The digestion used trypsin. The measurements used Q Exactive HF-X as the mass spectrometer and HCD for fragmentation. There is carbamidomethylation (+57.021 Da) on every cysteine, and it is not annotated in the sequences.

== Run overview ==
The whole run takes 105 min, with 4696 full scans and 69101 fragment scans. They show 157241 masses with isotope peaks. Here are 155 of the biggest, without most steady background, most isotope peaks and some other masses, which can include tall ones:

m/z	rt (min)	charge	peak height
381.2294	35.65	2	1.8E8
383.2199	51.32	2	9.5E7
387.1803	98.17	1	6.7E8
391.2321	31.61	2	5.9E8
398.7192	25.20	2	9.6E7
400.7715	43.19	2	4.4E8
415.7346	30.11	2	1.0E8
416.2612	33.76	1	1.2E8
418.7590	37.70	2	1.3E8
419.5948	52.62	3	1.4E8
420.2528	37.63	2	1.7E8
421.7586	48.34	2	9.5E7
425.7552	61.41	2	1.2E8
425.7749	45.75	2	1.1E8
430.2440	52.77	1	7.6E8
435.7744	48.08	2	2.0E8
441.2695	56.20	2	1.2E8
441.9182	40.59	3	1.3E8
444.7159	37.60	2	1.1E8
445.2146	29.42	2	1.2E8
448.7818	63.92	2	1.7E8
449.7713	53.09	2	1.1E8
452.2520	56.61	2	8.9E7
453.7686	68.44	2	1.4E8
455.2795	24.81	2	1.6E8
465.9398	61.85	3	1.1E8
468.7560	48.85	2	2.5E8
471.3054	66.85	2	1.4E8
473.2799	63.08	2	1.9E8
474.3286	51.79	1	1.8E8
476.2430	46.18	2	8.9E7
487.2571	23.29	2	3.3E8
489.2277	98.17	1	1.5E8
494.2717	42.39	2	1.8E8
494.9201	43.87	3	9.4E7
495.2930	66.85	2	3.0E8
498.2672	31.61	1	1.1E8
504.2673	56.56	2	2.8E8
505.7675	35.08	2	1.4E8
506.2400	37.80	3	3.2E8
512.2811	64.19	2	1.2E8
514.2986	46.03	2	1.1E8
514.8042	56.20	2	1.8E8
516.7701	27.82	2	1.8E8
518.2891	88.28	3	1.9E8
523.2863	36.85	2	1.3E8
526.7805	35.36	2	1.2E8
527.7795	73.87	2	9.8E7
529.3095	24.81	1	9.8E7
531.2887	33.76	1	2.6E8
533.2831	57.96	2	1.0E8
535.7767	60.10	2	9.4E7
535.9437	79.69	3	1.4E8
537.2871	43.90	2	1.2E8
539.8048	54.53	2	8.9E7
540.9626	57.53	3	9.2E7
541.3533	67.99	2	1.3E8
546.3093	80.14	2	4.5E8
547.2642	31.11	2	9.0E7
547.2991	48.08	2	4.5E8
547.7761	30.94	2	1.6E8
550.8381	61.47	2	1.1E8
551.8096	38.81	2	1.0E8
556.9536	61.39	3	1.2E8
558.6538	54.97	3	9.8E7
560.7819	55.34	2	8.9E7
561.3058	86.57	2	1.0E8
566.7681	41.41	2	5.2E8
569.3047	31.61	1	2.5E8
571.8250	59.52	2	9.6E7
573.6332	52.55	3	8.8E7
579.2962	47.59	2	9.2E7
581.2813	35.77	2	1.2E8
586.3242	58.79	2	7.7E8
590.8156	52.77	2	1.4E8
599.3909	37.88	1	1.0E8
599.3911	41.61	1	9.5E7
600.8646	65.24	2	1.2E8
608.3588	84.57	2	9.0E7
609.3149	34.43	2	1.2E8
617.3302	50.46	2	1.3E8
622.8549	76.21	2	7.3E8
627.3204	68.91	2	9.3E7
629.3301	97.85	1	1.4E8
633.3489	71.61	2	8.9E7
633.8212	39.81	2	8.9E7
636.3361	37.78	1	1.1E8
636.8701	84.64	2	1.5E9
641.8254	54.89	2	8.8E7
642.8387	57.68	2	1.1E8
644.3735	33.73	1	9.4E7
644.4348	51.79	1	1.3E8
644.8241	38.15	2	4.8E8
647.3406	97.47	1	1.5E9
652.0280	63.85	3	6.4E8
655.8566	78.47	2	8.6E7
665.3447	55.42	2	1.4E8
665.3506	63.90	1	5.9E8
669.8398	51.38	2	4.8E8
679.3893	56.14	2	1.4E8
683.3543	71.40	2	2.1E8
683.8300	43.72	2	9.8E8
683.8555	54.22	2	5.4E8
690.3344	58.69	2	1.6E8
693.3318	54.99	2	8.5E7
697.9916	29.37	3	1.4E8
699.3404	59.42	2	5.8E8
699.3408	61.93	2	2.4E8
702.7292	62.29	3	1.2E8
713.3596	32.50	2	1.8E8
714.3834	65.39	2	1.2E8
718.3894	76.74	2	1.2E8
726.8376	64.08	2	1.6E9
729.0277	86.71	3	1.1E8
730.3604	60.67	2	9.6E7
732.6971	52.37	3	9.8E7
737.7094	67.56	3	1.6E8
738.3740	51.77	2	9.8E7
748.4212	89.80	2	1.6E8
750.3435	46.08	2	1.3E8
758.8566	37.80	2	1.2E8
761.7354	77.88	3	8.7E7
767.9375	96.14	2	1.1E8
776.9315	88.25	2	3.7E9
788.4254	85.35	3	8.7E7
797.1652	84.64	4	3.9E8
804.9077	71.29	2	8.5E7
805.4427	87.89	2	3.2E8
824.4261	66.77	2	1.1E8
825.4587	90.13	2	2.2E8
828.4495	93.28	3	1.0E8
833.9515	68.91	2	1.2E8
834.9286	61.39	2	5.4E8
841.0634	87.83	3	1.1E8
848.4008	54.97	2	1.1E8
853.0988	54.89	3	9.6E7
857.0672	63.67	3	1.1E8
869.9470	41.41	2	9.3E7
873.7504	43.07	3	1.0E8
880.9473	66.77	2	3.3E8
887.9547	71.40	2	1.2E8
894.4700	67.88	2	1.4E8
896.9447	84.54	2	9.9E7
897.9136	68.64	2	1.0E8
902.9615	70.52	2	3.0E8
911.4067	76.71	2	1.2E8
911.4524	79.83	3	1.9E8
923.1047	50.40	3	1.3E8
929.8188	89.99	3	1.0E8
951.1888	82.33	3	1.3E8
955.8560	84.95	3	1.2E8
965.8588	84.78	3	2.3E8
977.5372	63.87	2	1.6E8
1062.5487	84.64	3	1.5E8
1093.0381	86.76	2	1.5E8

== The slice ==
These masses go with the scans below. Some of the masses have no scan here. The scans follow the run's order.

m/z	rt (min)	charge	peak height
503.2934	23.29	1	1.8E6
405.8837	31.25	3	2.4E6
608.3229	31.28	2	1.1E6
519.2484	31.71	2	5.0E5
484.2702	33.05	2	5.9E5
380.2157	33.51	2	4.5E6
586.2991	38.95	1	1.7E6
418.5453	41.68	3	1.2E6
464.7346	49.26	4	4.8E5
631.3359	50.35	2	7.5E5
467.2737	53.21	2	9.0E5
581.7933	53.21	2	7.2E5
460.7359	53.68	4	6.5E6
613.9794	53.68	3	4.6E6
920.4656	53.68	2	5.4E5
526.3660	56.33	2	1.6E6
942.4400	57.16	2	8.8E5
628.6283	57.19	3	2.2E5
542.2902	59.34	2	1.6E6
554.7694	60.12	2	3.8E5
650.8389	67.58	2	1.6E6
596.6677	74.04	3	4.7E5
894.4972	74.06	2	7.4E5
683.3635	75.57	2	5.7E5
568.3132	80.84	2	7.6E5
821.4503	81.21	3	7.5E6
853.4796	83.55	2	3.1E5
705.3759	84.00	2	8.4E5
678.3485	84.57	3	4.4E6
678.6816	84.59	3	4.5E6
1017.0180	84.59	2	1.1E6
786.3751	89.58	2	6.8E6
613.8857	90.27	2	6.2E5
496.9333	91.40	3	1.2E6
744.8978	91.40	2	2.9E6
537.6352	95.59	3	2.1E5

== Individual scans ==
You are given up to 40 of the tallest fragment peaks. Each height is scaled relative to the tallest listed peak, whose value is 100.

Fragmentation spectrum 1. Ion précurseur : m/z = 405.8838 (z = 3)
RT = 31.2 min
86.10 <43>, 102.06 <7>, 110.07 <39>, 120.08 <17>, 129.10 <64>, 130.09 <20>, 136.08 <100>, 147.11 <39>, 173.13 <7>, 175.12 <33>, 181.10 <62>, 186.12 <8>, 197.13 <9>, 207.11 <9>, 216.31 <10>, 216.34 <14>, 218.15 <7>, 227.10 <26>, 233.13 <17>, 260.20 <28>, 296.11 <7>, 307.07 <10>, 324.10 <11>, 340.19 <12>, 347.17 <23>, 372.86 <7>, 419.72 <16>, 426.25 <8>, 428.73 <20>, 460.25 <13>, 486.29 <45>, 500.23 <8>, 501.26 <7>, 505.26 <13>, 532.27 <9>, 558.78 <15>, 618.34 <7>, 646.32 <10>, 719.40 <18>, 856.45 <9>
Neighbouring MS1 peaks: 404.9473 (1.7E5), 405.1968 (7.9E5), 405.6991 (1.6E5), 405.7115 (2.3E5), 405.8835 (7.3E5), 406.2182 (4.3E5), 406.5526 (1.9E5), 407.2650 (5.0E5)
Match: VPYHTIEGTAK (0.99)
Labelled peaks: 86.10 (imm L/I) | 102.06 (imm E) | 110.07 (imm H) | 129.10 (y1-18) | 130.09 (y1-17) | 136.08 (imm Y) | 147.11 (y1) | 197.13 (b2) | 218.15 (y2) | 372.86 (y10^3) | 419.72 (y8-18^2) | 428.73 (y8^2) | 501.26 (y9-18^2) | 505.26 (y5) | 558.78 (y10^2) | 618.34 (y6) | 719.40 (y7) | 856.45 (y8)

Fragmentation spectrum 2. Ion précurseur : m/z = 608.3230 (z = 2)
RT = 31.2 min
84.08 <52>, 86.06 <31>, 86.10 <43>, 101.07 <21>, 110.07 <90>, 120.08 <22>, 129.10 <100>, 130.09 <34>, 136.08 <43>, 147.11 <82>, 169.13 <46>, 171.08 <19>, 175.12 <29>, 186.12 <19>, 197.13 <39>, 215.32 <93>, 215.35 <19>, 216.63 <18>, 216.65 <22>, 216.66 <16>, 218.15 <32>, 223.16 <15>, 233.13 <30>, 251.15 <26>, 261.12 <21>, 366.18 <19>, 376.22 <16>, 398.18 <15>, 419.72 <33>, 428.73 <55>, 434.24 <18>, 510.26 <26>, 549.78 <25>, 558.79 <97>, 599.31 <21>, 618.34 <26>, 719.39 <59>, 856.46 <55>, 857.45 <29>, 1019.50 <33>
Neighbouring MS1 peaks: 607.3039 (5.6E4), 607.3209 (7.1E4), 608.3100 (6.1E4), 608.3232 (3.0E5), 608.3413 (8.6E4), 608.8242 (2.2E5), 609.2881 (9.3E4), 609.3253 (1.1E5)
Same neutral mass as scan 1, in a different charge state and at about the same time. Recurring here: scan 1's b2, y1, y2, y6, y7, y8, y8^2 and y10^2.
Match: VPYHTIEGTAK (0.99)
Labelled peaks: 84.08 (imm K-17) | 86.10 (imm L/I) | 110.07 (imm H) | 129.10 (y1-18) | 130.09 (y1-17) | 136.08 (imm Y) | 147.11 (y1) | 169.13 (a2) | 197.13 (b2) | 218.15 (y2) | 233.13 (int PY-28) | 261.12 (int PY) | 376.22 (y4) | 398.18 (int PYH) | 419.72 (y8-18^2) | 428.73 (y8^2) | 510.26 (y9^2) | 549.78 (y10-18^2) | 558.79 (y10^2) | 599.31 (parent-18^2) | 618.34 (y6) | 719.39 (y7) | 856.46 (y8)

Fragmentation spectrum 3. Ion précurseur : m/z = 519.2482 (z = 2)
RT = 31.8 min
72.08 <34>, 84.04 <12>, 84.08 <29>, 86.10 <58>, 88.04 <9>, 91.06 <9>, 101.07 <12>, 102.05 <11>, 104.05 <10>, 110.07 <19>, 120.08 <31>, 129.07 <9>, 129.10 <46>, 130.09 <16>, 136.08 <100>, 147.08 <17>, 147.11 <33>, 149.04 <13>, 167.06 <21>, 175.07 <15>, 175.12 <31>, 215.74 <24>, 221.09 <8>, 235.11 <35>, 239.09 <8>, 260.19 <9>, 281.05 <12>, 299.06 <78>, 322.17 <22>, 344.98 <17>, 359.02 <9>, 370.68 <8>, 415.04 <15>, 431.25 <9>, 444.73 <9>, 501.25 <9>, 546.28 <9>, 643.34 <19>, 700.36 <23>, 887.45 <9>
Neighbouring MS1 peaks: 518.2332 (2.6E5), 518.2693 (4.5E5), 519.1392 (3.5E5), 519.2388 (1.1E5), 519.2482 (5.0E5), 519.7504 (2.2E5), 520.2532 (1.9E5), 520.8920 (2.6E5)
Match: SSYGPN(deam)GLNK (0.95)
Labelled peaks: 84.08 (imm K-17) | 86.10 (imm L/I) | 129.10 (y1-18) | 130.09 (y1-17) | 136.08 (imm Y) | 147.08 (a2) | 147.11 (y1) | 175.07 (b2) | 322.17 (y6^2) | 431.25 (y4) | 546.28 (y5) | 643.34 (y6) | 700.36 (y7)

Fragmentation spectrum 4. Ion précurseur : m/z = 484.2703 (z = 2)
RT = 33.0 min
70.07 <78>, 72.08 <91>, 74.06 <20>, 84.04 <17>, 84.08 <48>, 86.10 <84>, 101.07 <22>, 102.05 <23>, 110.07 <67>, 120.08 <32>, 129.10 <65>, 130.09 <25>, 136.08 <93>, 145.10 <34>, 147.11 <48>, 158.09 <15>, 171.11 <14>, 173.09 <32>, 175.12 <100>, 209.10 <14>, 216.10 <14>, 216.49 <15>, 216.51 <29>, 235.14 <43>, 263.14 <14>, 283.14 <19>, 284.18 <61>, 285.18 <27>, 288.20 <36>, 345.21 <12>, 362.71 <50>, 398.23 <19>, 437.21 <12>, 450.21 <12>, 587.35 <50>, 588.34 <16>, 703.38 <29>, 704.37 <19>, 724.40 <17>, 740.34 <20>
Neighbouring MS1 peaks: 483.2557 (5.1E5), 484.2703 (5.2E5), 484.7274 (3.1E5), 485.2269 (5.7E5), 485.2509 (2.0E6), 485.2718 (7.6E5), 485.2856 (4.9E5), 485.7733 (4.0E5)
Match: TAAHGLEIR (0.99)
Labelled peaks: 74.06 (a1) | 84.04 (imm E-18) | 86.10 (imm L/I) | 102.05 (imm E) | 110.07 (imm H) | 145.10 (a2) | 158.09 (y1-17) | 173.09 (b2) | 175.12 (y1) | 288.20 (y2) | 362.71 (y6^2) | 398.23 (y7^2) | 437.21 (int HGLE) | 587.35 (y5) | 724.40 (y6)

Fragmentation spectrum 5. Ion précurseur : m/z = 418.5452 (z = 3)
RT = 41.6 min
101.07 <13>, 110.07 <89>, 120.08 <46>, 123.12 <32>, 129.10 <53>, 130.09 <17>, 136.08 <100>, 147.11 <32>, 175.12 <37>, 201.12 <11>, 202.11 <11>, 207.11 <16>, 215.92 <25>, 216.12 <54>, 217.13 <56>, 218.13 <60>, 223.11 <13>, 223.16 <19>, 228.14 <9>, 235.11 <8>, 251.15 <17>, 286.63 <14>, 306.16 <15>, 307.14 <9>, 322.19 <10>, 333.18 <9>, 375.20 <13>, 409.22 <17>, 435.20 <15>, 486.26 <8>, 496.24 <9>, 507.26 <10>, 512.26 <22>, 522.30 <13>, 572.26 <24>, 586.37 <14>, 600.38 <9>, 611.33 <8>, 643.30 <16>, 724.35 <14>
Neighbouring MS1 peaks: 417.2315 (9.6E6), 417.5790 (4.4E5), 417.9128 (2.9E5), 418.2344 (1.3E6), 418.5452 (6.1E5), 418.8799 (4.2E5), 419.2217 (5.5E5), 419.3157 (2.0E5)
Match: HLFNVAHEMR (0.99)
Labelled peaks: 110.07 (imm H) | 120.08 (imm F) | 175.12 (y1) | 223.16 (a2) | 251.15 (b2) | 286.63 (y4^2) | 306.16 (y2) | 333.18 (b6-17^2) | 435.20 (y3) | 512.26 (b4) | 572.26 (y4) | 611.33 (b5) | 643.30 (y5) | 724.35 (y6-18)

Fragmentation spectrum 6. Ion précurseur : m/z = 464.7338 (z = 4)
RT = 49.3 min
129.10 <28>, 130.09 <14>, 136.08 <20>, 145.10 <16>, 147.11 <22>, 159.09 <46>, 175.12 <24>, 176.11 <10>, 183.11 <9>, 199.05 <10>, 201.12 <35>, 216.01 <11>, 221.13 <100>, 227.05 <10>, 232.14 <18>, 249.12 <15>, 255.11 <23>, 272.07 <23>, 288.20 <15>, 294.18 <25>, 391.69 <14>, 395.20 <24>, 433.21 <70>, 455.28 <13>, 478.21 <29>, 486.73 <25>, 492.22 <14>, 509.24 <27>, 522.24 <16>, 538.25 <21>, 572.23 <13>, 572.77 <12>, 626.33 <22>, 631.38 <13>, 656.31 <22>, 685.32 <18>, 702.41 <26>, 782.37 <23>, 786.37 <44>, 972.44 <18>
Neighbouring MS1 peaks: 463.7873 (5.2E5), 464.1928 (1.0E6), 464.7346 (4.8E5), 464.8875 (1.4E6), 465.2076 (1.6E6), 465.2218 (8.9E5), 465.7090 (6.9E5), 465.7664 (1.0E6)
Match: M(ox)FLTYDKPHQYQLR (0.60)
Labelled peaks: 136.08 (imm Y) | 175.12 (y1) | 288.20 (y2) | 509.24 (b4)

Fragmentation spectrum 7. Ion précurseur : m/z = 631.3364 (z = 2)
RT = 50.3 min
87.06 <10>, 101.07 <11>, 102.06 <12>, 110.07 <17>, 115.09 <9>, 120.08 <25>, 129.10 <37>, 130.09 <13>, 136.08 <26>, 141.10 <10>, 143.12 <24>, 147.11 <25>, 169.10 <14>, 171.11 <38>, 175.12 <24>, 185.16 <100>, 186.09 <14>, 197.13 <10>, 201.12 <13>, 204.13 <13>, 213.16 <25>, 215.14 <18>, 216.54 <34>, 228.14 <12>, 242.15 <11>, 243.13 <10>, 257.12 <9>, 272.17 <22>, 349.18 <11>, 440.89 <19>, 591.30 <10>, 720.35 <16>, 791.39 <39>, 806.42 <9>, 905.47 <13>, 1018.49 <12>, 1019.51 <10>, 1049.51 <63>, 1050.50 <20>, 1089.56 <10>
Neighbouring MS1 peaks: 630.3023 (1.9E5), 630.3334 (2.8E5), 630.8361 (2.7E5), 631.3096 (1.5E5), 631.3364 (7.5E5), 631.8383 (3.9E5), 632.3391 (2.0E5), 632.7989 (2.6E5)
Match: VAANLAEIESSR isolated at M+2 (0.99)
Labelled peaks: 87.06 (imm N) | 102.06 (imm E) | 143.12 (a2) | 171.11 (b2) | 175.12 (y1) | 242.15 (b3) | 257.12 (int AAN) | 349.18 (y3) | 591.30 (y5) | 720.35 (y6) | 791.39 (y7) | 1089.56 (y10)

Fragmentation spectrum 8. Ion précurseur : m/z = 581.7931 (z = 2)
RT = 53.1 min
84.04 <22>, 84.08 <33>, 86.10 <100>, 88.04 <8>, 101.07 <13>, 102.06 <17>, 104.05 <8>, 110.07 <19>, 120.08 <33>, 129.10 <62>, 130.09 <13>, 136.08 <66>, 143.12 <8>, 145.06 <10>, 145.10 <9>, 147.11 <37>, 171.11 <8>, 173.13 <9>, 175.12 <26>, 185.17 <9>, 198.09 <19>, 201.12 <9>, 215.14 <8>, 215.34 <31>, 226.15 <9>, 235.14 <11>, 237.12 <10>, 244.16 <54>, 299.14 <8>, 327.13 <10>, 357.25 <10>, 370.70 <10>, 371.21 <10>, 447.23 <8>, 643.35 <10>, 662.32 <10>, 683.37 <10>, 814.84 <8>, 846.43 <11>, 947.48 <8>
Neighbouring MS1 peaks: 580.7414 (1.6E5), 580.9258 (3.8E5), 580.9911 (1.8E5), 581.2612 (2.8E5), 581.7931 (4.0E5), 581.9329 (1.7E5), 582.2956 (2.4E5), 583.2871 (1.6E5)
Match: GSATYYYLPK (0.99)
Labelled peaks: 84.08 (imm K-17) | 86.10 (imm L/I) | 129.10 (y1-18) | 130.09 (y1-17) | 136.08 (imm Y) | 145.06 (b2) | 147.11 (y1) | 198.09 (b3-18) | 226.15 (y2-18) | 244.16 (y2) | 299.14 (b4-18) | 327.13 (int YY) | 357.25 (y3) | 683.37 (y5) | 846.43 (y6) | 947.48 (y7)

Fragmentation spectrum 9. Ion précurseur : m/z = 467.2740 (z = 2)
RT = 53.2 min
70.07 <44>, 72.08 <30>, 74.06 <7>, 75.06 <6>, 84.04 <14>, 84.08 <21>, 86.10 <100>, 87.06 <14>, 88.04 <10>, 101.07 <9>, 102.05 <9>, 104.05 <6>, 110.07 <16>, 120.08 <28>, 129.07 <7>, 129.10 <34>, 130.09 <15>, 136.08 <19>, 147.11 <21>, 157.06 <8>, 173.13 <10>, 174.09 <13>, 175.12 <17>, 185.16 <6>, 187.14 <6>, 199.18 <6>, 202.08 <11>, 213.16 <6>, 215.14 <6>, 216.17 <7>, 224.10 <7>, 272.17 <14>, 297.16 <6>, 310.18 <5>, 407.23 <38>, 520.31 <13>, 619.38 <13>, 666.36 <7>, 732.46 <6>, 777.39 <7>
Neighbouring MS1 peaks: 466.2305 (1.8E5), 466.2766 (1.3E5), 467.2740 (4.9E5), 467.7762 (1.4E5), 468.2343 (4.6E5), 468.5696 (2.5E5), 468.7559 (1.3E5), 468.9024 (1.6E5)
Match: NSIVLPYK (0.99)
Labelled peaks: 70.07 (imm P) | 72.08 (imm V) | 84.08 (imm K-17) | 86.10 (imm L/I) | 87.06 (a1) | 129.10 (y1-18) | 130.09 (y1-17) | 136.08 (imm Y) | 147.11 (y1) | 174.09 (a2) | 185.16 (int IV-28) | 202.08 (b2) | 213.16 (int IV) | 297.16 (b3-18) | 310.18 (y2) | 407.23 (y3) | 520.31 (y4) | 619.38 (y5) | 732.46 (y6)

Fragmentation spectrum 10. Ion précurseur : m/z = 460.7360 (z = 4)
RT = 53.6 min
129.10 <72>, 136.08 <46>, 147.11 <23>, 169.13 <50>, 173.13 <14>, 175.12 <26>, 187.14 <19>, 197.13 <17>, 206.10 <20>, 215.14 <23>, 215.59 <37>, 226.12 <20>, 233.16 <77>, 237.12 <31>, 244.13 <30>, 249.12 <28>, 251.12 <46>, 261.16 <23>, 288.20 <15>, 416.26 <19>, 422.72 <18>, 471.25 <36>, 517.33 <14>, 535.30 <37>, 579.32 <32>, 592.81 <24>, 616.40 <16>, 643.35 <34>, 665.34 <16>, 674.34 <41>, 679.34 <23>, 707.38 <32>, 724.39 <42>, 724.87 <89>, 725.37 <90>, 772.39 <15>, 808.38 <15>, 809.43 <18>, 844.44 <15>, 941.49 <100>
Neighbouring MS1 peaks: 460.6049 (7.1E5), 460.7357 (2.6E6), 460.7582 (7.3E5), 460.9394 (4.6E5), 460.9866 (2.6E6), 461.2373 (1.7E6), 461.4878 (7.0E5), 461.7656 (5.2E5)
Match: MFLTYDKPHQYQLR (0.99)
Labelled peaks: 136.08 (imm Y) | 175.12 (y1) | 187.14 (int LT-28) | 197.13 (int LT-18) | 215.14 (int LT) | 233.16 (int FL-28) | 244.13 (int DK) | 251.12 (a2) | 261.16 (int FL) | 288.20 (y2) | 416.26 (y3) | 422.72 (y6^2) | 471.25 (y7^2) | 535.30 (y8^2) | 579.32 (y4) | 592.81 (y9^2) | 665.34 (y10-18^2) | 674.34 (y10^2) | 707.38 (y5) | 724.87 (y11^2) | 725.37 (y11^2 iso1) | 844.44 (y6) | 941.49 (y7)

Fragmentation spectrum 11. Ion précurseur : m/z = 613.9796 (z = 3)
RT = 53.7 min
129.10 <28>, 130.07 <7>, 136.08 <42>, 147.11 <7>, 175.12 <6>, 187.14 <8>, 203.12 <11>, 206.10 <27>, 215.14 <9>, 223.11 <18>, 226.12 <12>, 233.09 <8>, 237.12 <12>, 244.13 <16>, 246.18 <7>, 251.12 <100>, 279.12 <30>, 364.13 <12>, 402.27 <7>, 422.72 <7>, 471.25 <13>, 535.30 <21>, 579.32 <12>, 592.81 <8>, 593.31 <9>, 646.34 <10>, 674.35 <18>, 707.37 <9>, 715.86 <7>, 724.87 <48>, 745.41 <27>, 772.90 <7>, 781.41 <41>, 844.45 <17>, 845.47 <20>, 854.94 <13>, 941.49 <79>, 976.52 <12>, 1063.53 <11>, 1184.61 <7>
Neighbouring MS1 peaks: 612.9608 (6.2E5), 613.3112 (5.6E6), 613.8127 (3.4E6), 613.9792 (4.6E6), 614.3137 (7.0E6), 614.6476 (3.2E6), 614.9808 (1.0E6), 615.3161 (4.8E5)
Same neutral mass as scan 10, in a different charge state and at about the same time. Recurring here: scan 10's y4, y6^2, y7, y7^2, y8^2, y9^2, y10^2 and y11^2.
Match: MFLTYDKPHQYQLR (0.99)
Labelled peaks: 136.08 (imm Y) | 175.12 (y1) | 187.14 (int LT-28) | 215.14 (int LT) | 244.13 (int DK) | 251.12 (a2) | 279.12 (b2) | 422.72 (y6^2) | 471.25 (y7^2) | 535.30 (y8^2) | 579.32 (y4) | 592.81 (y9^2) | 593.31 (y9^2 iso1) | 674.35 (y10^2) | 715.86 (y11-18^2) | 724.87 (y11^2) | 772.90 (y12-17^2) | 781.41 (y12^2) | 854.94 (y13^2) | 941.49 (y7) | 1184.61 (y9)

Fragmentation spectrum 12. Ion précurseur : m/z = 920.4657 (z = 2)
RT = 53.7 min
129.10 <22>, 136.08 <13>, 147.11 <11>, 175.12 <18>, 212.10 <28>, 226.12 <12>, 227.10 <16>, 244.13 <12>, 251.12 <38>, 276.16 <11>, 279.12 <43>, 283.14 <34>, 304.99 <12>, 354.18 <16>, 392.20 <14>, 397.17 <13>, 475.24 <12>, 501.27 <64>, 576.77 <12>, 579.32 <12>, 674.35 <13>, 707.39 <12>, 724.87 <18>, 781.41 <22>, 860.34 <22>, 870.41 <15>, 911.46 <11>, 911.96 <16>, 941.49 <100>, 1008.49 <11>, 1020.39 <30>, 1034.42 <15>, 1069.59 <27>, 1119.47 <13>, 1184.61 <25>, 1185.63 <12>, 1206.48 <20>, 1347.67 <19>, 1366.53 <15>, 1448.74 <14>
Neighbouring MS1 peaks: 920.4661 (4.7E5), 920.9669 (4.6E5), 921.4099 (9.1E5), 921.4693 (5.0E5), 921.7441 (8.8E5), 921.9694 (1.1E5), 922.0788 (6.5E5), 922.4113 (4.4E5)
Same neutral mass as scan 11, at another charge and at about the same time. Recurring here: that scan's b2, y1, y4, y7, y9, y10^2, y11^2 and y12^2.
Match: MFLTYDKPHQYQLR (0.99)
Labelled peaks: 136.08 (imm Y) | 175.12 (y1) | 244.13 (int DK) | 251.12 (a2) | 279.12 (b2) | 392.20 (b3) | 475.24 (b4-18) | 579.32 (y4) | 674.35 (y10^2) | 707.39 (y5) | 724.87 (y11^2) | 781.41 (y12^2) | 911.46 (parent-18^2) | 911.96 (parent-17^2) | 941.49 (y7) | 1069.59 (y8) | 1184.61 (y9) | 1347.67 (y10) | 1448.74 (y11)

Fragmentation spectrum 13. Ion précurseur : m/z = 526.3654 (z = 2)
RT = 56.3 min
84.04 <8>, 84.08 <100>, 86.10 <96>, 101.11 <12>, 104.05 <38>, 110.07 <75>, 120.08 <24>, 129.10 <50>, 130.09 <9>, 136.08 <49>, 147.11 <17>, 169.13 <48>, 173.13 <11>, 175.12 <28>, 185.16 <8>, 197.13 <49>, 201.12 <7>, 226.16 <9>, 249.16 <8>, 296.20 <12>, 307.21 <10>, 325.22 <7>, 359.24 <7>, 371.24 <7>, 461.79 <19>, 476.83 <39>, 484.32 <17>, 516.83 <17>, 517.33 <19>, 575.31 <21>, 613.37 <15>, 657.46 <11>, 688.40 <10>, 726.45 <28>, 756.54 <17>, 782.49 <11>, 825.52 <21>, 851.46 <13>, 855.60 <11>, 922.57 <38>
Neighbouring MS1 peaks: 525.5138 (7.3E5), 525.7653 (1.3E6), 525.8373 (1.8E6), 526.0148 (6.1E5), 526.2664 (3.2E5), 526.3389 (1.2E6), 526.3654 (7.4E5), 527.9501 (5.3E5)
Match: VPVVLVGLKK (0.99)
Labelled peaks: 84.08 (imm K-17) | 86.10 (imm L/I) | 101.11 (imm K) | 129.10 (y1-18) | 130.09 (y1-17) | 147.11 (y1) | 169.13 (a2) | 197.13 (b2) | 296.20 (b3) | 476.83 (y9^2) | 657.46 (y6) | 756.54 (y7) | 855.60 (y8)
Further peaks fit a co-eluting peptide: KPVIELPVR (2+), giving 175.12 (y1) | 226.16 (b2) | 325.22 (b3) | 371.24 (y3) | 484.32 (y4) | 613.37 (y5) | 726.45 (y6) | 825.52 (y7) | 922.57 (y8)

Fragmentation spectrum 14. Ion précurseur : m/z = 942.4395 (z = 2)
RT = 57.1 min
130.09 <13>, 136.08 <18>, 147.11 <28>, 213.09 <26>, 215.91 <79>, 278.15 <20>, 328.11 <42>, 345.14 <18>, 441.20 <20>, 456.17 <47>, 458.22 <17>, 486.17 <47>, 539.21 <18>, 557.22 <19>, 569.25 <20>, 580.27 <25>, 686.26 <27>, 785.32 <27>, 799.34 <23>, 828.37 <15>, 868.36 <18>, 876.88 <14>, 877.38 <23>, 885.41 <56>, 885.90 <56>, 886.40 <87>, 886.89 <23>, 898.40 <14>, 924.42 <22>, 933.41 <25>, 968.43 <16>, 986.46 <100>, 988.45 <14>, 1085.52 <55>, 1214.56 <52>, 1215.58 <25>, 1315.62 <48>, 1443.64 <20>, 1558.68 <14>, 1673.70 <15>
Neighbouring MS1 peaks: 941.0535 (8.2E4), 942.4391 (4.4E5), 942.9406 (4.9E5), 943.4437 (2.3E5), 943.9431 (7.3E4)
Match: IPDDQTEVTGTFSNTMK (0.99)
Labelled peaks: 130.09 (y1-17) | 147.11 (y1) | 213.09 (int PD) | 278.15 (y2) | 345.14 (int DQT) | 441.20 (b4) | 456.17 (int PDDQ) | 458.22 (int QTEV) | 557.22 (int PDDQT) | 569.25 (b5) | 580.27 (y5) | 686.26 (int PDDQTE) | 799.34 (b7) | 828.37 (y15-18^2) | 876.88 (y16-18^2) | 877.38 (y16-17^2) | 885.41 (y8) | 885.90 (y16^2) | 886.40 (y16^2 iso1) | 898.40 (b8) | 933.41 (parent-18^2) | 968.43 (y9-18) | 986.46 (y9) | 1085.52 (y10) | 1214.56 (y11) | 1315.62 (y12) | 1443.64 (y13) | 1558.68 (y14) | 1673.70 (y15)

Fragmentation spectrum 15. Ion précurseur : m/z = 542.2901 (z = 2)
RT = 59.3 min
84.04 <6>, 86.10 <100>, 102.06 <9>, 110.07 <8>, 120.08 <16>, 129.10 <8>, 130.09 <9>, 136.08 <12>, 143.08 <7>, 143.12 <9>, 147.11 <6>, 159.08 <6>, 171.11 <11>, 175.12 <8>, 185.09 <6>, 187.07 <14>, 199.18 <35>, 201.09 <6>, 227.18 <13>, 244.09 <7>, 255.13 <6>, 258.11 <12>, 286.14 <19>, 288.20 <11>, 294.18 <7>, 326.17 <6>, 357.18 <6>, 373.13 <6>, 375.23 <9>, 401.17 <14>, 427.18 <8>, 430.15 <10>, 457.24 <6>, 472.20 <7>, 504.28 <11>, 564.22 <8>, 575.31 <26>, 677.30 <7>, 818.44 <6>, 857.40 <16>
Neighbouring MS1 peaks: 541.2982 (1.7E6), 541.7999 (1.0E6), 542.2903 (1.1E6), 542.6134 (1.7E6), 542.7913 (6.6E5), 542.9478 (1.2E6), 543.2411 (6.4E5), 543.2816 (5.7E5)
Match: LLAEAEYFK (0.99)
Labelled peaks: 84.04 (imm E-18) | 86.10 (imm L/I) | 102.06 (imm E) | 120.08 (imm F) | 129.10 (y1-18) | 130.09 (y1-17) | 136.08 (imm Y) | 147.11 (y1) | 199.18 (a2) | 201.09 (int AE) | 227.18 (b2) | 294.18 (y2) | 401.17 (int AEAE) | 457.24 (y3) | 857.40 (y7)

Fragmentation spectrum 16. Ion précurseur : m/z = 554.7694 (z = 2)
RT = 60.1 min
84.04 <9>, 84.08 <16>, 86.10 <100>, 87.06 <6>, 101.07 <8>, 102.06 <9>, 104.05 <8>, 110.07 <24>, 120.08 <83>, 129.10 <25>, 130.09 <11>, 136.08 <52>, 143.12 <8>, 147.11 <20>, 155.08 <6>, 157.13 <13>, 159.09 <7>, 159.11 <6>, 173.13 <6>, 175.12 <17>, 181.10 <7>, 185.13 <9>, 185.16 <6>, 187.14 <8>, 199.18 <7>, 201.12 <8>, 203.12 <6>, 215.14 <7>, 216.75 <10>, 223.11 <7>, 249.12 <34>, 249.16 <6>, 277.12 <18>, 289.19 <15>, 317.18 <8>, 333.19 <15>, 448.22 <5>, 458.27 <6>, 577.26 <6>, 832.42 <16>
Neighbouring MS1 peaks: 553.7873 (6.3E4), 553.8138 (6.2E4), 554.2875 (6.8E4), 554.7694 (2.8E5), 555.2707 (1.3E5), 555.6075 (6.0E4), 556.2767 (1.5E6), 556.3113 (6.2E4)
Match: no confident match

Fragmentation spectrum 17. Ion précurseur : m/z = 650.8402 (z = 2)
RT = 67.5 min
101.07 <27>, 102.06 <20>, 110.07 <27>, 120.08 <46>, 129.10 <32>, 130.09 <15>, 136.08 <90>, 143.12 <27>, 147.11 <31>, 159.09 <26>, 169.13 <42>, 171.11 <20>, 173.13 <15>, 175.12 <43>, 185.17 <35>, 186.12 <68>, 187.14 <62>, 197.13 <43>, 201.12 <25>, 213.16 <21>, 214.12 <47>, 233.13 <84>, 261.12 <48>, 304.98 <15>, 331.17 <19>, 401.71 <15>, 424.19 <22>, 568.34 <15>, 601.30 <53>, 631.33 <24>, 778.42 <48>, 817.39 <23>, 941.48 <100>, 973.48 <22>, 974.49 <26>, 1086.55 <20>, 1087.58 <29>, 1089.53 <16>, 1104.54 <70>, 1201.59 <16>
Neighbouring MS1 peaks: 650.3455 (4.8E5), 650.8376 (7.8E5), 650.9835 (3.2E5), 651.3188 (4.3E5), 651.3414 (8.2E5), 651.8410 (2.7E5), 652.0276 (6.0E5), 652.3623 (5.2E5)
Match: NVLGVADGVGGWR isolated at M+1 (0.60)
Labelled peaks: 159.09 (imm W) | 175.12 (y1) | 186.12 (a2) | 214.12 (b2) | 631.33 (y6) | 817.39 (y8) | 973.48 (y10) | 1086.55 (y11)

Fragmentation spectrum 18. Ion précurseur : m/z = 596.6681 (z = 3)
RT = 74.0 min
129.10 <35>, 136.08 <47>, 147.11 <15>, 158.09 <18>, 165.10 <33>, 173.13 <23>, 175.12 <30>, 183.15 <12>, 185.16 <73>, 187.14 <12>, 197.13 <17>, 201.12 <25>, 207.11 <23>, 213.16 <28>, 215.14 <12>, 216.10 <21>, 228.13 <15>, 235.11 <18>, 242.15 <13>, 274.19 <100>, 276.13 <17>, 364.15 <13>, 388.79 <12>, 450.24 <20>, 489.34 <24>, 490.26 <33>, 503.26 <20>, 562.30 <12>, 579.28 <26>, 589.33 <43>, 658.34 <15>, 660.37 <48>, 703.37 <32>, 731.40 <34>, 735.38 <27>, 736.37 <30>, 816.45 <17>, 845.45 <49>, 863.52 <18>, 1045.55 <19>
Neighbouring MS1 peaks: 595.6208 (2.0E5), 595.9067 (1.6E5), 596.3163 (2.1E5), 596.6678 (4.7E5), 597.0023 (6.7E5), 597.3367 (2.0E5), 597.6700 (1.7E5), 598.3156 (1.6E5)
Match: VITTSLQSLNAAVTDVR (0.99)
Labelled peaks: 158.09 (y1-17) | 173.13 (int SL-28) | 175.12 (y1) | 185.16 (a2) | 187.14 (int IT-28) | 197.13 (int IT-18) | 201.12 (int SL) | 213.16 (b2) | 215.14 (int IT) | 216.10 (int QS) | 228.13 (int LN) | 242.15 (int LQ) | 274.19 (y2) | 490.26 (y4) | 589.33 (y5) | 660.37 (y6) | 731.40 (y7) | 845.45 (y8) | 1045.55 (y10)

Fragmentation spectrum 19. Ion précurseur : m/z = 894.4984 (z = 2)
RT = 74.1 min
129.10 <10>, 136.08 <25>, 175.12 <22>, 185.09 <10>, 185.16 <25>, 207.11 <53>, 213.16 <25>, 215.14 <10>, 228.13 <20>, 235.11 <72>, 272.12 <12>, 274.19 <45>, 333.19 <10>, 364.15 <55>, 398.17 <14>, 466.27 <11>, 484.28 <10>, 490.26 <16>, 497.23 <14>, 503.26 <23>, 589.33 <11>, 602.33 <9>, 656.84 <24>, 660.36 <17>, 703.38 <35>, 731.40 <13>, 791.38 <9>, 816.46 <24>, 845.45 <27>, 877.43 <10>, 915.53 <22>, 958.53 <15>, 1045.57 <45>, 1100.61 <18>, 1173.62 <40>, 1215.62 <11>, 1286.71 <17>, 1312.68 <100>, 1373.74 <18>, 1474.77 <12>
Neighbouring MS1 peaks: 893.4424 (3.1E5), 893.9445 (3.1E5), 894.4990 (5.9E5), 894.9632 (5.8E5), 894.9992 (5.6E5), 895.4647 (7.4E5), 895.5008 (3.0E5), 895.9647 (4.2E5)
Same neutral mass as scan 18, at another charge and at about the same time. Shared peaks include scan 18's y1, y2, y4, y5, y6, y7, y8 and y10.
Match: VITTSLQSLNAAVTDVR (0.99)
Labelled peaks: 175.12 (y1) | 185.16 (a2) | 213.16 (b2) | 274.19 (y2) | 484.28 (b5-18) | 490.26 (y4) | 589.33 (y5) | 660.36 (y6) | 731.40 (y7) | 845.45 (y8) | 958.53 (y9) | 1045.57 (y10) | 1173.62 (y11) | 1286.71 (y12) | 1373.74 (y13) | 1474.77 (y14)

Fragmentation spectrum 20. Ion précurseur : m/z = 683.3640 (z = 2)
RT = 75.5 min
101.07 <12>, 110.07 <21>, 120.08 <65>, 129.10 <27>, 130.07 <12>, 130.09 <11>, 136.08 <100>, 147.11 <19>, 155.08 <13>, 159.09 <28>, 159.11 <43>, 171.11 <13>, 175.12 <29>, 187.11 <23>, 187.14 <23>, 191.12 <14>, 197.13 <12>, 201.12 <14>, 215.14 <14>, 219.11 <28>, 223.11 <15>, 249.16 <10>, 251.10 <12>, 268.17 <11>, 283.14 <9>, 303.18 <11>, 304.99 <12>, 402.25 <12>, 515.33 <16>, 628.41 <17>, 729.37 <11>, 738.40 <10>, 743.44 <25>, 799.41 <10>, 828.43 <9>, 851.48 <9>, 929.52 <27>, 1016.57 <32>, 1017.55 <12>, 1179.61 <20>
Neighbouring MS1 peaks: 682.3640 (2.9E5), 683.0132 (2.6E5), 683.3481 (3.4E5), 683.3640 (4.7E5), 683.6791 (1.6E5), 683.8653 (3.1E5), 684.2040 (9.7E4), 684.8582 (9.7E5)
Match: none found

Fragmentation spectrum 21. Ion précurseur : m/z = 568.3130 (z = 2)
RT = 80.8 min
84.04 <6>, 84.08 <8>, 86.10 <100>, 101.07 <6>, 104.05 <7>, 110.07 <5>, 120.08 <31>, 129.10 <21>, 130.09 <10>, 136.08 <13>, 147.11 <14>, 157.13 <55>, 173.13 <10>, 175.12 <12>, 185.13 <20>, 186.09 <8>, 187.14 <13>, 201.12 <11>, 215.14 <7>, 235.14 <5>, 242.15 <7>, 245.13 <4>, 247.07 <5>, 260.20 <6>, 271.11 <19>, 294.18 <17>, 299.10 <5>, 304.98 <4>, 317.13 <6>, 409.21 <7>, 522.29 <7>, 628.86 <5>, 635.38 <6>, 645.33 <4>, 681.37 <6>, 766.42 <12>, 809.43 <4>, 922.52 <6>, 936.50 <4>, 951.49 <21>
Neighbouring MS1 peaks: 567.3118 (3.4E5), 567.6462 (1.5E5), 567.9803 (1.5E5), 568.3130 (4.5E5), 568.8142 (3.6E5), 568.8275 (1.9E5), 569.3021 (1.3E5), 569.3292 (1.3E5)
Match: ALGQMLLDFK (0.99)
Labelled peaks: 84.04 (imm Q-17) | 84.08 (imm K-17) | 86.10 (imm L/I) | 101.07 (imm Q) | 104.05 (imm M) | 120.08 (imm F) | 129.10 (y1-18) | 130.09 (y1-17) | 147.11 (y1) | 157.13 (a2) | 185.13 (b2) | 186.09 (int GQ) | 242.15 (b3) | 245.13 (int ML) | 294.18 (y2) | 317.13 (int GQM) | 409.21 (y3) | 522.29 (y4) | 635.38 (y5) | 766.42 (y6) | 951.49 (y8)

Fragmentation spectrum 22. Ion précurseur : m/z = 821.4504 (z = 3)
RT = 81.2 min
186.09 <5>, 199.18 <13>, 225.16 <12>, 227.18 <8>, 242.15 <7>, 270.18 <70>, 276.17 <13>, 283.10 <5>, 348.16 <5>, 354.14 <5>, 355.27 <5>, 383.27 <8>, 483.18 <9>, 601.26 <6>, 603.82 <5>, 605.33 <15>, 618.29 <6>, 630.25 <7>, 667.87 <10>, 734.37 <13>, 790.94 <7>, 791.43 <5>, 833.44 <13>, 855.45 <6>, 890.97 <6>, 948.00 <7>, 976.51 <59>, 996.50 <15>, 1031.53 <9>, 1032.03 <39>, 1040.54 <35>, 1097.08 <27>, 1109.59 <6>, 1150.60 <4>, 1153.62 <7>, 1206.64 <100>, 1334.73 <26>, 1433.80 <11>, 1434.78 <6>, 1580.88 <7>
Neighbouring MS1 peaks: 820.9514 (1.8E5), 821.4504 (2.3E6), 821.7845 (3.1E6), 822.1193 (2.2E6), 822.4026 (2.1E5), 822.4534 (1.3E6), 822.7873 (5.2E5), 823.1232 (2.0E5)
Match: GVLLQGNAEFIK(me)PLYAESIETR (0.75)
Labelled peaks: 186.09 (int QG) | 199.18 (int LL-28) | 227.18 (int LL) | 242.15 (int LQ) | 270.18 (b3) | 276.17 (y2) | 348.16 (int AEF) | 355.27 (a4) | 383.27 (b4) | 605.33 (y5) | 734.37 (y6) | 790.94 (y13^2) | 855.45 (y14^2) | 890.97 (y15^2) | 948.00 (y16^2) | 976.51 (y17^2) | 1031.53 (y18-18^2) | 1032.03 (y18-17^2) | 1040.54 (y18^2) | 1097.08 (y19^2) | 1153.62 (y20^2) | 1433.80 (y12) | 1580.88 (y13)

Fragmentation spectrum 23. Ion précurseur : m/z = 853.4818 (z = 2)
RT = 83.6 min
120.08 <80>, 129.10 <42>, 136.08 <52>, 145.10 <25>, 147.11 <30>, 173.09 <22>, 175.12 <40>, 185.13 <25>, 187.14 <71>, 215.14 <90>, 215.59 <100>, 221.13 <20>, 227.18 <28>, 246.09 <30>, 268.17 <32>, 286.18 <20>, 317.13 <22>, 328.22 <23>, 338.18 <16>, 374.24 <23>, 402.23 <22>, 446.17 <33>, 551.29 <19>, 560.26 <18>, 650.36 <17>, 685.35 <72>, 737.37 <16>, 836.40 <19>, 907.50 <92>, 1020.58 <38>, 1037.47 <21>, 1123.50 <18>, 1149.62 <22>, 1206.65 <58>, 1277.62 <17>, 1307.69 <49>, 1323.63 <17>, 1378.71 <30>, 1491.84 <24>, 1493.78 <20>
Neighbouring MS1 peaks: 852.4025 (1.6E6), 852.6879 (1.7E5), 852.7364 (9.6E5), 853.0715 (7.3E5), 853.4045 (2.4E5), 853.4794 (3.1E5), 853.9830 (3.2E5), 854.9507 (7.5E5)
Match: TIIATGELGSLVNVYR (0.99)
Labelled peaks: 136.08 (imm Y) | 145.10 (int AT-28) | 173.09 (int AT) | 175.12 (y1) | 185.13 (int IA) | 187.14 (a2) | 215.14 (b2) | 227.18 (int II) | 268.17 (int IAT-18) | 286.18 (int IAT) | 328.22 (b3) | 338.18 (y2) | 551.29 (y4) | 650.36 (y5) | 907.50 (y8) | 1020.58 (y9) | 1149.62 (y10) | 1206.65 (y11) | 1307.69 (y12) | 1378.71 (y13) | 1491.84 (y14)

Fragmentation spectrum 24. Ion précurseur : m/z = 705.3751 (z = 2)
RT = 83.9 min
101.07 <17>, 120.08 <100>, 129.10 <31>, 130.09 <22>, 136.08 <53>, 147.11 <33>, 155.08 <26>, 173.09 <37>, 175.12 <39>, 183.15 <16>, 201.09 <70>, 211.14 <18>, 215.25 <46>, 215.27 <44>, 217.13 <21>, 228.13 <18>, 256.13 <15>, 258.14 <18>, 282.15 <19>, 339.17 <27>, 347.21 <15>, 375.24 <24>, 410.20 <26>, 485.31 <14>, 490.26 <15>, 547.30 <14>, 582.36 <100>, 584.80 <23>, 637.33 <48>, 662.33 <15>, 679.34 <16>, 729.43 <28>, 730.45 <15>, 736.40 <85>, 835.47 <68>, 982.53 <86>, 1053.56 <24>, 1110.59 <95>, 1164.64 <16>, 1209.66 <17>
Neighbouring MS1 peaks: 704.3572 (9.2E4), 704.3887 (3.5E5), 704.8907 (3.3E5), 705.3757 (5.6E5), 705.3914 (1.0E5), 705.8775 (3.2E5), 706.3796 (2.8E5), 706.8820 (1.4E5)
Match: EAVGAFVVFDVTR (0.99)
Labelled peaks: 120.08 (imm F) | 173.09 (a2) | 175.12 (y1) | 201.09 (b2) | 228.13 (int AVG) | 282.15 (b3-18) | 339.17 (b4-18) | 375.24 (y3) | 410.20 (b5-18) | 490.26 (y4) | 637.33 (y5) | 736.40 (y6) | 835.47 (y7) | 982.53 (y8) | 1053.56 (y9) | 1110.59 (y10) | 1209.66 (y11)

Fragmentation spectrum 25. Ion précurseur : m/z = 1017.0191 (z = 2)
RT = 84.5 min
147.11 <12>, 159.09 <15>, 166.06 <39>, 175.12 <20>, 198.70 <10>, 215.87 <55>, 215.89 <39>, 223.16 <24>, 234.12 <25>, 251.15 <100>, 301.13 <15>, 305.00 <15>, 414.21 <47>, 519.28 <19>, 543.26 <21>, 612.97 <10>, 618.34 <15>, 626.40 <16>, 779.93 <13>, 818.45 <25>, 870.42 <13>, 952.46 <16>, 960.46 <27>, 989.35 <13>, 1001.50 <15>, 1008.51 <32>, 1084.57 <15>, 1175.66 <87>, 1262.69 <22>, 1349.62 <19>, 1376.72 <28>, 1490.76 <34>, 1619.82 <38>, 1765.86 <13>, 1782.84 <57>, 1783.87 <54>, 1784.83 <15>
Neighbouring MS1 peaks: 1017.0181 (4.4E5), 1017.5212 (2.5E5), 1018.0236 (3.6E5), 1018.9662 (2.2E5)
Match: IHYENNSPFLTVVNMVR (0.99)
Labelled peaks: 175.12 (y1) | 223.16 (a2) | 251.15 (b2) | 301.13 (int HY) | 414.21 (b3) | 519.28 (y4) | 543.26 (b4) | 618.34 (y5) | 818.45 (y7) | 960.46 (y16^2) | 1008.51 (parent-17^2) | 1175.66 (y10) | 1262.69 (y11) | 1376.72 (y12) | 1490.76 (y13) | 1619.82 (y14) | 1765.86 (y15-17)

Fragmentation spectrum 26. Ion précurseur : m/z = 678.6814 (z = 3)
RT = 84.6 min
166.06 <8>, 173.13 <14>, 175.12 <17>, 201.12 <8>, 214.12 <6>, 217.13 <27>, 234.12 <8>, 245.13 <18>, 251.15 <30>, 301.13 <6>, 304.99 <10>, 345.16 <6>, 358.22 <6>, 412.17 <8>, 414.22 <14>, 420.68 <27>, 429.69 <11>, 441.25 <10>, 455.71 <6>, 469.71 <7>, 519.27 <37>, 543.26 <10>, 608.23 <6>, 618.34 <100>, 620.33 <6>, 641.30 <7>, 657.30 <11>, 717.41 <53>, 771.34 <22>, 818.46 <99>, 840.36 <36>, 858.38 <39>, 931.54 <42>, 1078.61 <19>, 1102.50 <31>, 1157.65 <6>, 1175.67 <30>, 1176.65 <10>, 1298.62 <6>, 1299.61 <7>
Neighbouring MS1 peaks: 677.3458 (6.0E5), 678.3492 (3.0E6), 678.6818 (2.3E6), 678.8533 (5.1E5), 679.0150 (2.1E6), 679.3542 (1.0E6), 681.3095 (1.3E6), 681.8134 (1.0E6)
Match: IHYENNSPFLTVVNMVR isolated at M+1 (0.99)
Labelled peaks: 173.13 (int TV-28) | 175.12 (y1) | 201.12 (int TV) | 214.12 (int VN) | 217.13 (int PF-28) | 245.13 (int PF) | 251.15 (b2) | 301.13 (int HY) | 345.16 (int VNM) | 358.22 (int PFL) | 414.22 (b3) | 420.68 (b7-18^2) | 429.69 (b7^2) | 469.71 (b8-17^2) | 519.27 (y4) | 543.26 (b4) | 618.34 (y5) | 657.30 (b5) | 717.41 (y6) | 771.34 (b6) | 818.46 (y7) | 840.36 (b7-18) | 858.38 (b7) | 931.54 (y8) | 1078.61 (y9) | 1102.50 (b9) | 1157.65 (y10-18) | 1175.67 (y10) | 1298.62 (b11-18) | 1299.61 (b11-17)

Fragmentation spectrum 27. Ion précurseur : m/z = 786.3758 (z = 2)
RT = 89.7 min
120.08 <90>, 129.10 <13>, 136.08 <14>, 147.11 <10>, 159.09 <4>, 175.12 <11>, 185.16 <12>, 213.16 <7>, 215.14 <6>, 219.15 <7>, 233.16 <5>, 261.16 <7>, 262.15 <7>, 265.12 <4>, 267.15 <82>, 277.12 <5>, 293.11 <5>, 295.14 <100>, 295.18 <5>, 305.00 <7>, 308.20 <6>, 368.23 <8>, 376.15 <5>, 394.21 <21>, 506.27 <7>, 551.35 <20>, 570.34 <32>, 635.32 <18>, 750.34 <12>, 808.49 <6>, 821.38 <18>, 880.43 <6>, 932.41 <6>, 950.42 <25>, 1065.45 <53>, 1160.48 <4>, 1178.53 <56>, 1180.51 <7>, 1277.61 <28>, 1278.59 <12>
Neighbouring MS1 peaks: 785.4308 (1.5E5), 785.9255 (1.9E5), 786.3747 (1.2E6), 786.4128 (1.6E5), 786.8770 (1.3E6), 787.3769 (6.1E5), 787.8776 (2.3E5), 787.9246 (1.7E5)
Match: FFVLDEADEMLSR (0.99)
Labelled peaks: 120.08 (imm F) | 175.12 (y1) | 185.16 (int VL-28) | 213.16 (int VL) | 262.15 (y2) | 267.15 (a2) | 295.14 (b2) | 394.21 (b3) | 506.27 (y4) | 635.32 (y5) | 750.34 (y6) | 821.38 (y7) | 932.41 (y8-18) | 950.42 (y8) | 1065.45 (y9) | 1178.53 (y10) | 1277.61 (y11)

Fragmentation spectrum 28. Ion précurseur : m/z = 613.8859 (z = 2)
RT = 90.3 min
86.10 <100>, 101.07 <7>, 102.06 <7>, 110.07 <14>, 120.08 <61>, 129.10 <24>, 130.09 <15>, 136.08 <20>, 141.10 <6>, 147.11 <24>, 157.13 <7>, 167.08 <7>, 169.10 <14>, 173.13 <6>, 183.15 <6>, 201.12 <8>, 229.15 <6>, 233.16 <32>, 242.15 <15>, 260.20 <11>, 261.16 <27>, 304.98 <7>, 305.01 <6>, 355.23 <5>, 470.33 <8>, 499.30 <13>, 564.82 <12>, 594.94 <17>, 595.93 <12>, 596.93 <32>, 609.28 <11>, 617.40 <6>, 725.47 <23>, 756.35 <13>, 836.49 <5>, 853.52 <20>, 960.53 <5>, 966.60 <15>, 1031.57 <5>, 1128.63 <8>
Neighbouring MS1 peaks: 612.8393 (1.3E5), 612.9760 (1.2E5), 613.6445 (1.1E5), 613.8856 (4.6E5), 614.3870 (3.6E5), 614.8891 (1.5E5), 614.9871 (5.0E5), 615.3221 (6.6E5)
Match: FLLQLINRPL (0.99)
Labelled peaks: 86.10 (imm L/I) | 101.07 (imm Q) | 120.08 (imm F) | 229.15 (y2) | 233.16 (a2) | 242.15 (int LQ) | 261.16 (b2) | 355.23 (int LLQ) | 499.30 (y4) | 725.47 (y6) | 836.49 (y7-17) | 853.52 (y7) | 966.60 (y8)

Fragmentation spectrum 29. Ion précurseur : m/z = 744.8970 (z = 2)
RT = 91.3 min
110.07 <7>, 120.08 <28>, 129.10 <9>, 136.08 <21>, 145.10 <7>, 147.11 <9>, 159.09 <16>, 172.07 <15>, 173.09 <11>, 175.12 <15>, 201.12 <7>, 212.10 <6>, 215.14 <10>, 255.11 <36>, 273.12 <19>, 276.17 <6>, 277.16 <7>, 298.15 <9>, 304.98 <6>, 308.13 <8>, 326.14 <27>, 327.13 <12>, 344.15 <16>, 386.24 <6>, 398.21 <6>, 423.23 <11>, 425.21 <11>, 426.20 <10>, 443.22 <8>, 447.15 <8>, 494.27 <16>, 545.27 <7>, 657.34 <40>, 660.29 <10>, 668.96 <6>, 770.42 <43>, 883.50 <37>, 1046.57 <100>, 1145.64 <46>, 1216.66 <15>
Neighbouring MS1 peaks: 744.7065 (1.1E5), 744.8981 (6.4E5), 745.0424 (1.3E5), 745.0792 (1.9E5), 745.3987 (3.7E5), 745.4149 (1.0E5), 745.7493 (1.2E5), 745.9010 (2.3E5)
Match: GNTAVYLLYAFTR (0.99)
Labelled peaks: 120.08 (imm F) | 136.08 (imm Y) | 145.10 (int TA-28) | 172.07 (b2) | 173.09 (int TA) | 175.12 (y1) | 255.11 (b3-18) | 273.12 (b3) | 276.17 (y2) | 277.16 (int YL) | 326.14 (b4-18) | 327.13 (b4-17) | 344.15 (b4) | 423.23 (y3) | 425.21 (b5-18) | 426.20 (b5-17) | 443.22 (b5) | 494.27 (y4) | 657.34 (y5) | 770.42 (y6) | 883.50 (y7) | 1046.57 (y8) | 1145.64 (y9) | 1216.66 (y10)

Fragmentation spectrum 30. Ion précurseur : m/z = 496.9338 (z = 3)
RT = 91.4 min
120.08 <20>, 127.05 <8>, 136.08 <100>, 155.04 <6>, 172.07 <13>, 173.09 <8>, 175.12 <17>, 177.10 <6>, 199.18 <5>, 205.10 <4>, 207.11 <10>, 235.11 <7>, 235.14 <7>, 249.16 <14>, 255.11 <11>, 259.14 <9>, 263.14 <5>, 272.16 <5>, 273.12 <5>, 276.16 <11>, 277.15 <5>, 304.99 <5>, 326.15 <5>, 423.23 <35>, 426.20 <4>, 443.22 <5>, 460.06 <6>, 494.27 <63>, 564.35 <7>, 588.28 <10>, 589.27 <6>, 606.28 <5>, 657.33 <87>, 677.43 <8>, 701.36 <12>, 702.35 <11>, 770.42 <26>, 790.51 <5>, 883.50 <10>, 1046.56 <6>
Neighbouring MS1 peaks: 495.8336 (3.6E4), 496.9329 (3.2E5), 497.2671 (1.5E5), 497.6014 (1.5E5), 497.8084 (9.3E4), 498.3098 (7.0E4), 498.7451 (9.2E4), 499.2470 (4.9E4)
The same neutral mass as scan 29, at another charge and at about the same time. The peaks in common include that scan's y1, y2, y3, y4, y5, y6, y7 and y8.
Match: GNTAVYLLYAFTR (0.99)
Labelled peaks: 120.08 (imm F) | 136.08 (imm Y) | 155.04 (b2-17) | 172.07 (b2) | 173.09 (int TA) | 175.12 (y1) | 207.11 (int YA-28) | 235.11 (int YA) | 235.14 (int VY-28) | 249.16 (int YL-28) | 255.11 (b3-18) | 259.14 (y2-17) | 263.14 (int VY) | 272.16 (int TAV) | 273.12 (b3) | 276.16 (y2) | 277.15 (int YL) | 326.15 (b4-18) | 423.23 (y3) | 426.20 (b5-17) | 443.22 (b5) | 494.27 (y4) | 588.28 (b6-18) | 589.27 (b6-17) | 606.28 (b6) | 657.33 (y5) | 701.36 (b7-18) | 702.35 (b7-17) | 770.42 (y6) | 883.50 (y7) | 1046.56 (y8)

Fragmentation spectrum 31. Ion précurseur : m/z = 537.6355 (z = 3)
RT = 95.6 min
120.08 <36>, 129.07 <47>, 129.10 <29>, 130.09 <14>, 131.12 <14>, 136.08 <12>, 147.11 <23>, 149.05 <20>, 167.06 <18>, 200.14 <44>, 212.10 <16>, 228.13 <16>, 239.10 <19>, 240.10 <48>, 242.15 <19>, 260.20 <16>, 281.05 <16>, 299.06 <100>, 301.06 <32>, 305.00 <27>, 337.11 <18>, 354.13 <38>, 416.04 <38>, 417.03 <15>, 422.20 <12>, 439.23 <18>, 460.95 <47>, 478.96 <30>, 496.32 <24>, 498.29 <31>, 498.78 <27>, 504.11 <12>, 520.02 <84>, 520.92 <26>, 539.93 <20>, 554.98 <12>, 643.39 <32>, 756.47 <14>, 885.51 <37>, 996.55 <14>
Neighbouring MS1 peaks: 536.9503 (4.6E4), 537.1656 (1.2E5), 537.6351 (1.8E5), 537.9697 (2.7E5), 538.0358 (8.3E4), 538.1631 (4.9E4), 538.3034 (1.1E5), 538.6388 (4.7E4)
Match: EQNILQEIFHVLK (0.99)
Labelled peaks: 120.08 (imm F) | 129.10 (y1-18) | 130.09 (y1-17) | 147.11 (y1) | 240.10 (b2-18) | 260.20 (y2) | 496.32 (y4) | 498.29 (y8-18^2) | 498.78 (y8-17^2) | 643.39 (y5) | 756.47 (y6) | 885.51 (y7) | 996.55 (y8-17)

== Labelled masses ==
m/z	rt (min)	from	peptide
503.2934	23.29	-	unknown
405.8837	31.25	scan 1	VPYHTIEGTAK
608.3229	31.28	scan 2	VPYHTIEGTAK
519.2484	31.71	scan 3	SSYGPN(deam)GLNK
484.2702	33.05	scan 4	TAAHGLEIR
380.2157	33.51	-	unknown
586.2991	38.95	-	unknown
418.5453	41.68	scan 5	HLFNVAHEMR
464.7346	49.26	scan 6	M(ox)FLTYDKPHQYQLR (uncertain)
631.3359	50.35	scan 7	VAANLAEIESSR isolated at M+2
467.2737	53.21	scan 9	NSIVLPYK
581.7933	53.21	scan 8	GSATYYYLPK
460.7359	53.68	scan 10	MFLTYDKPHQYQLR
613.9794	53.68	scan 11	MFLTYDKPHQYQLR
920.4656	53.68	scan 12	MFLTYDKPHQYQLR
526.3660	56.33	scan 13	VPVVLVGLKK
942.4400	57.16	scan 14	IPDDQTEVTGTFSNTMK
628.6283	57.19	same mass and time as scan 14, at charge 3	IPDDQTEVTGTFSNTMK
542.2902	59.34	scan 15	LLAEAEYFK
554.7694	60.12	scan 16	unknown
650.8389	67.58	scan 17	NVLGVADGVGGWR isolated at M+1 (uncertain)
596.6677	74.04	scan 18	VITTSLQSLNAAVTDVR
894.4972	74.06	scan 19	VITTSLQSLNAAVTDVR
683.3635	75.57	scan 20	unknown
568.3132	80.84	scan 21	ALGQMLLDFK
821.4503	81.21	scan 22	GVLLQGNAEFIK(me)PLYAESIETR (uncertain)
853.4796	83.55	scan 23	TIIATGELGSLVNVYR
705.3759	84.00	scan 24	EAVGAFVVFDVTR
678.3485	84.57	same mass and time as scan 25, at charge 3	IHYENNSPFLTVVNMVR
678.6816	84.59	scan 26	IHYENNSPFLTVVNMVR isolated at M+1
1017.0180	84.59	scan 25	IHYENNSPFLTVVNMVR
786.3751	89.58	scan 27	FFVLDEADEMLSR
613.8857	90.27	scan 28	FLLQLINRPL
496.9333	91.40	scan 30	GNTAVYLLYAFTR
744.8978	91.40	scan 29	GNTAVYLLYAFTR
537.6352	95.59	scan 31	EQNILQEIFHVLK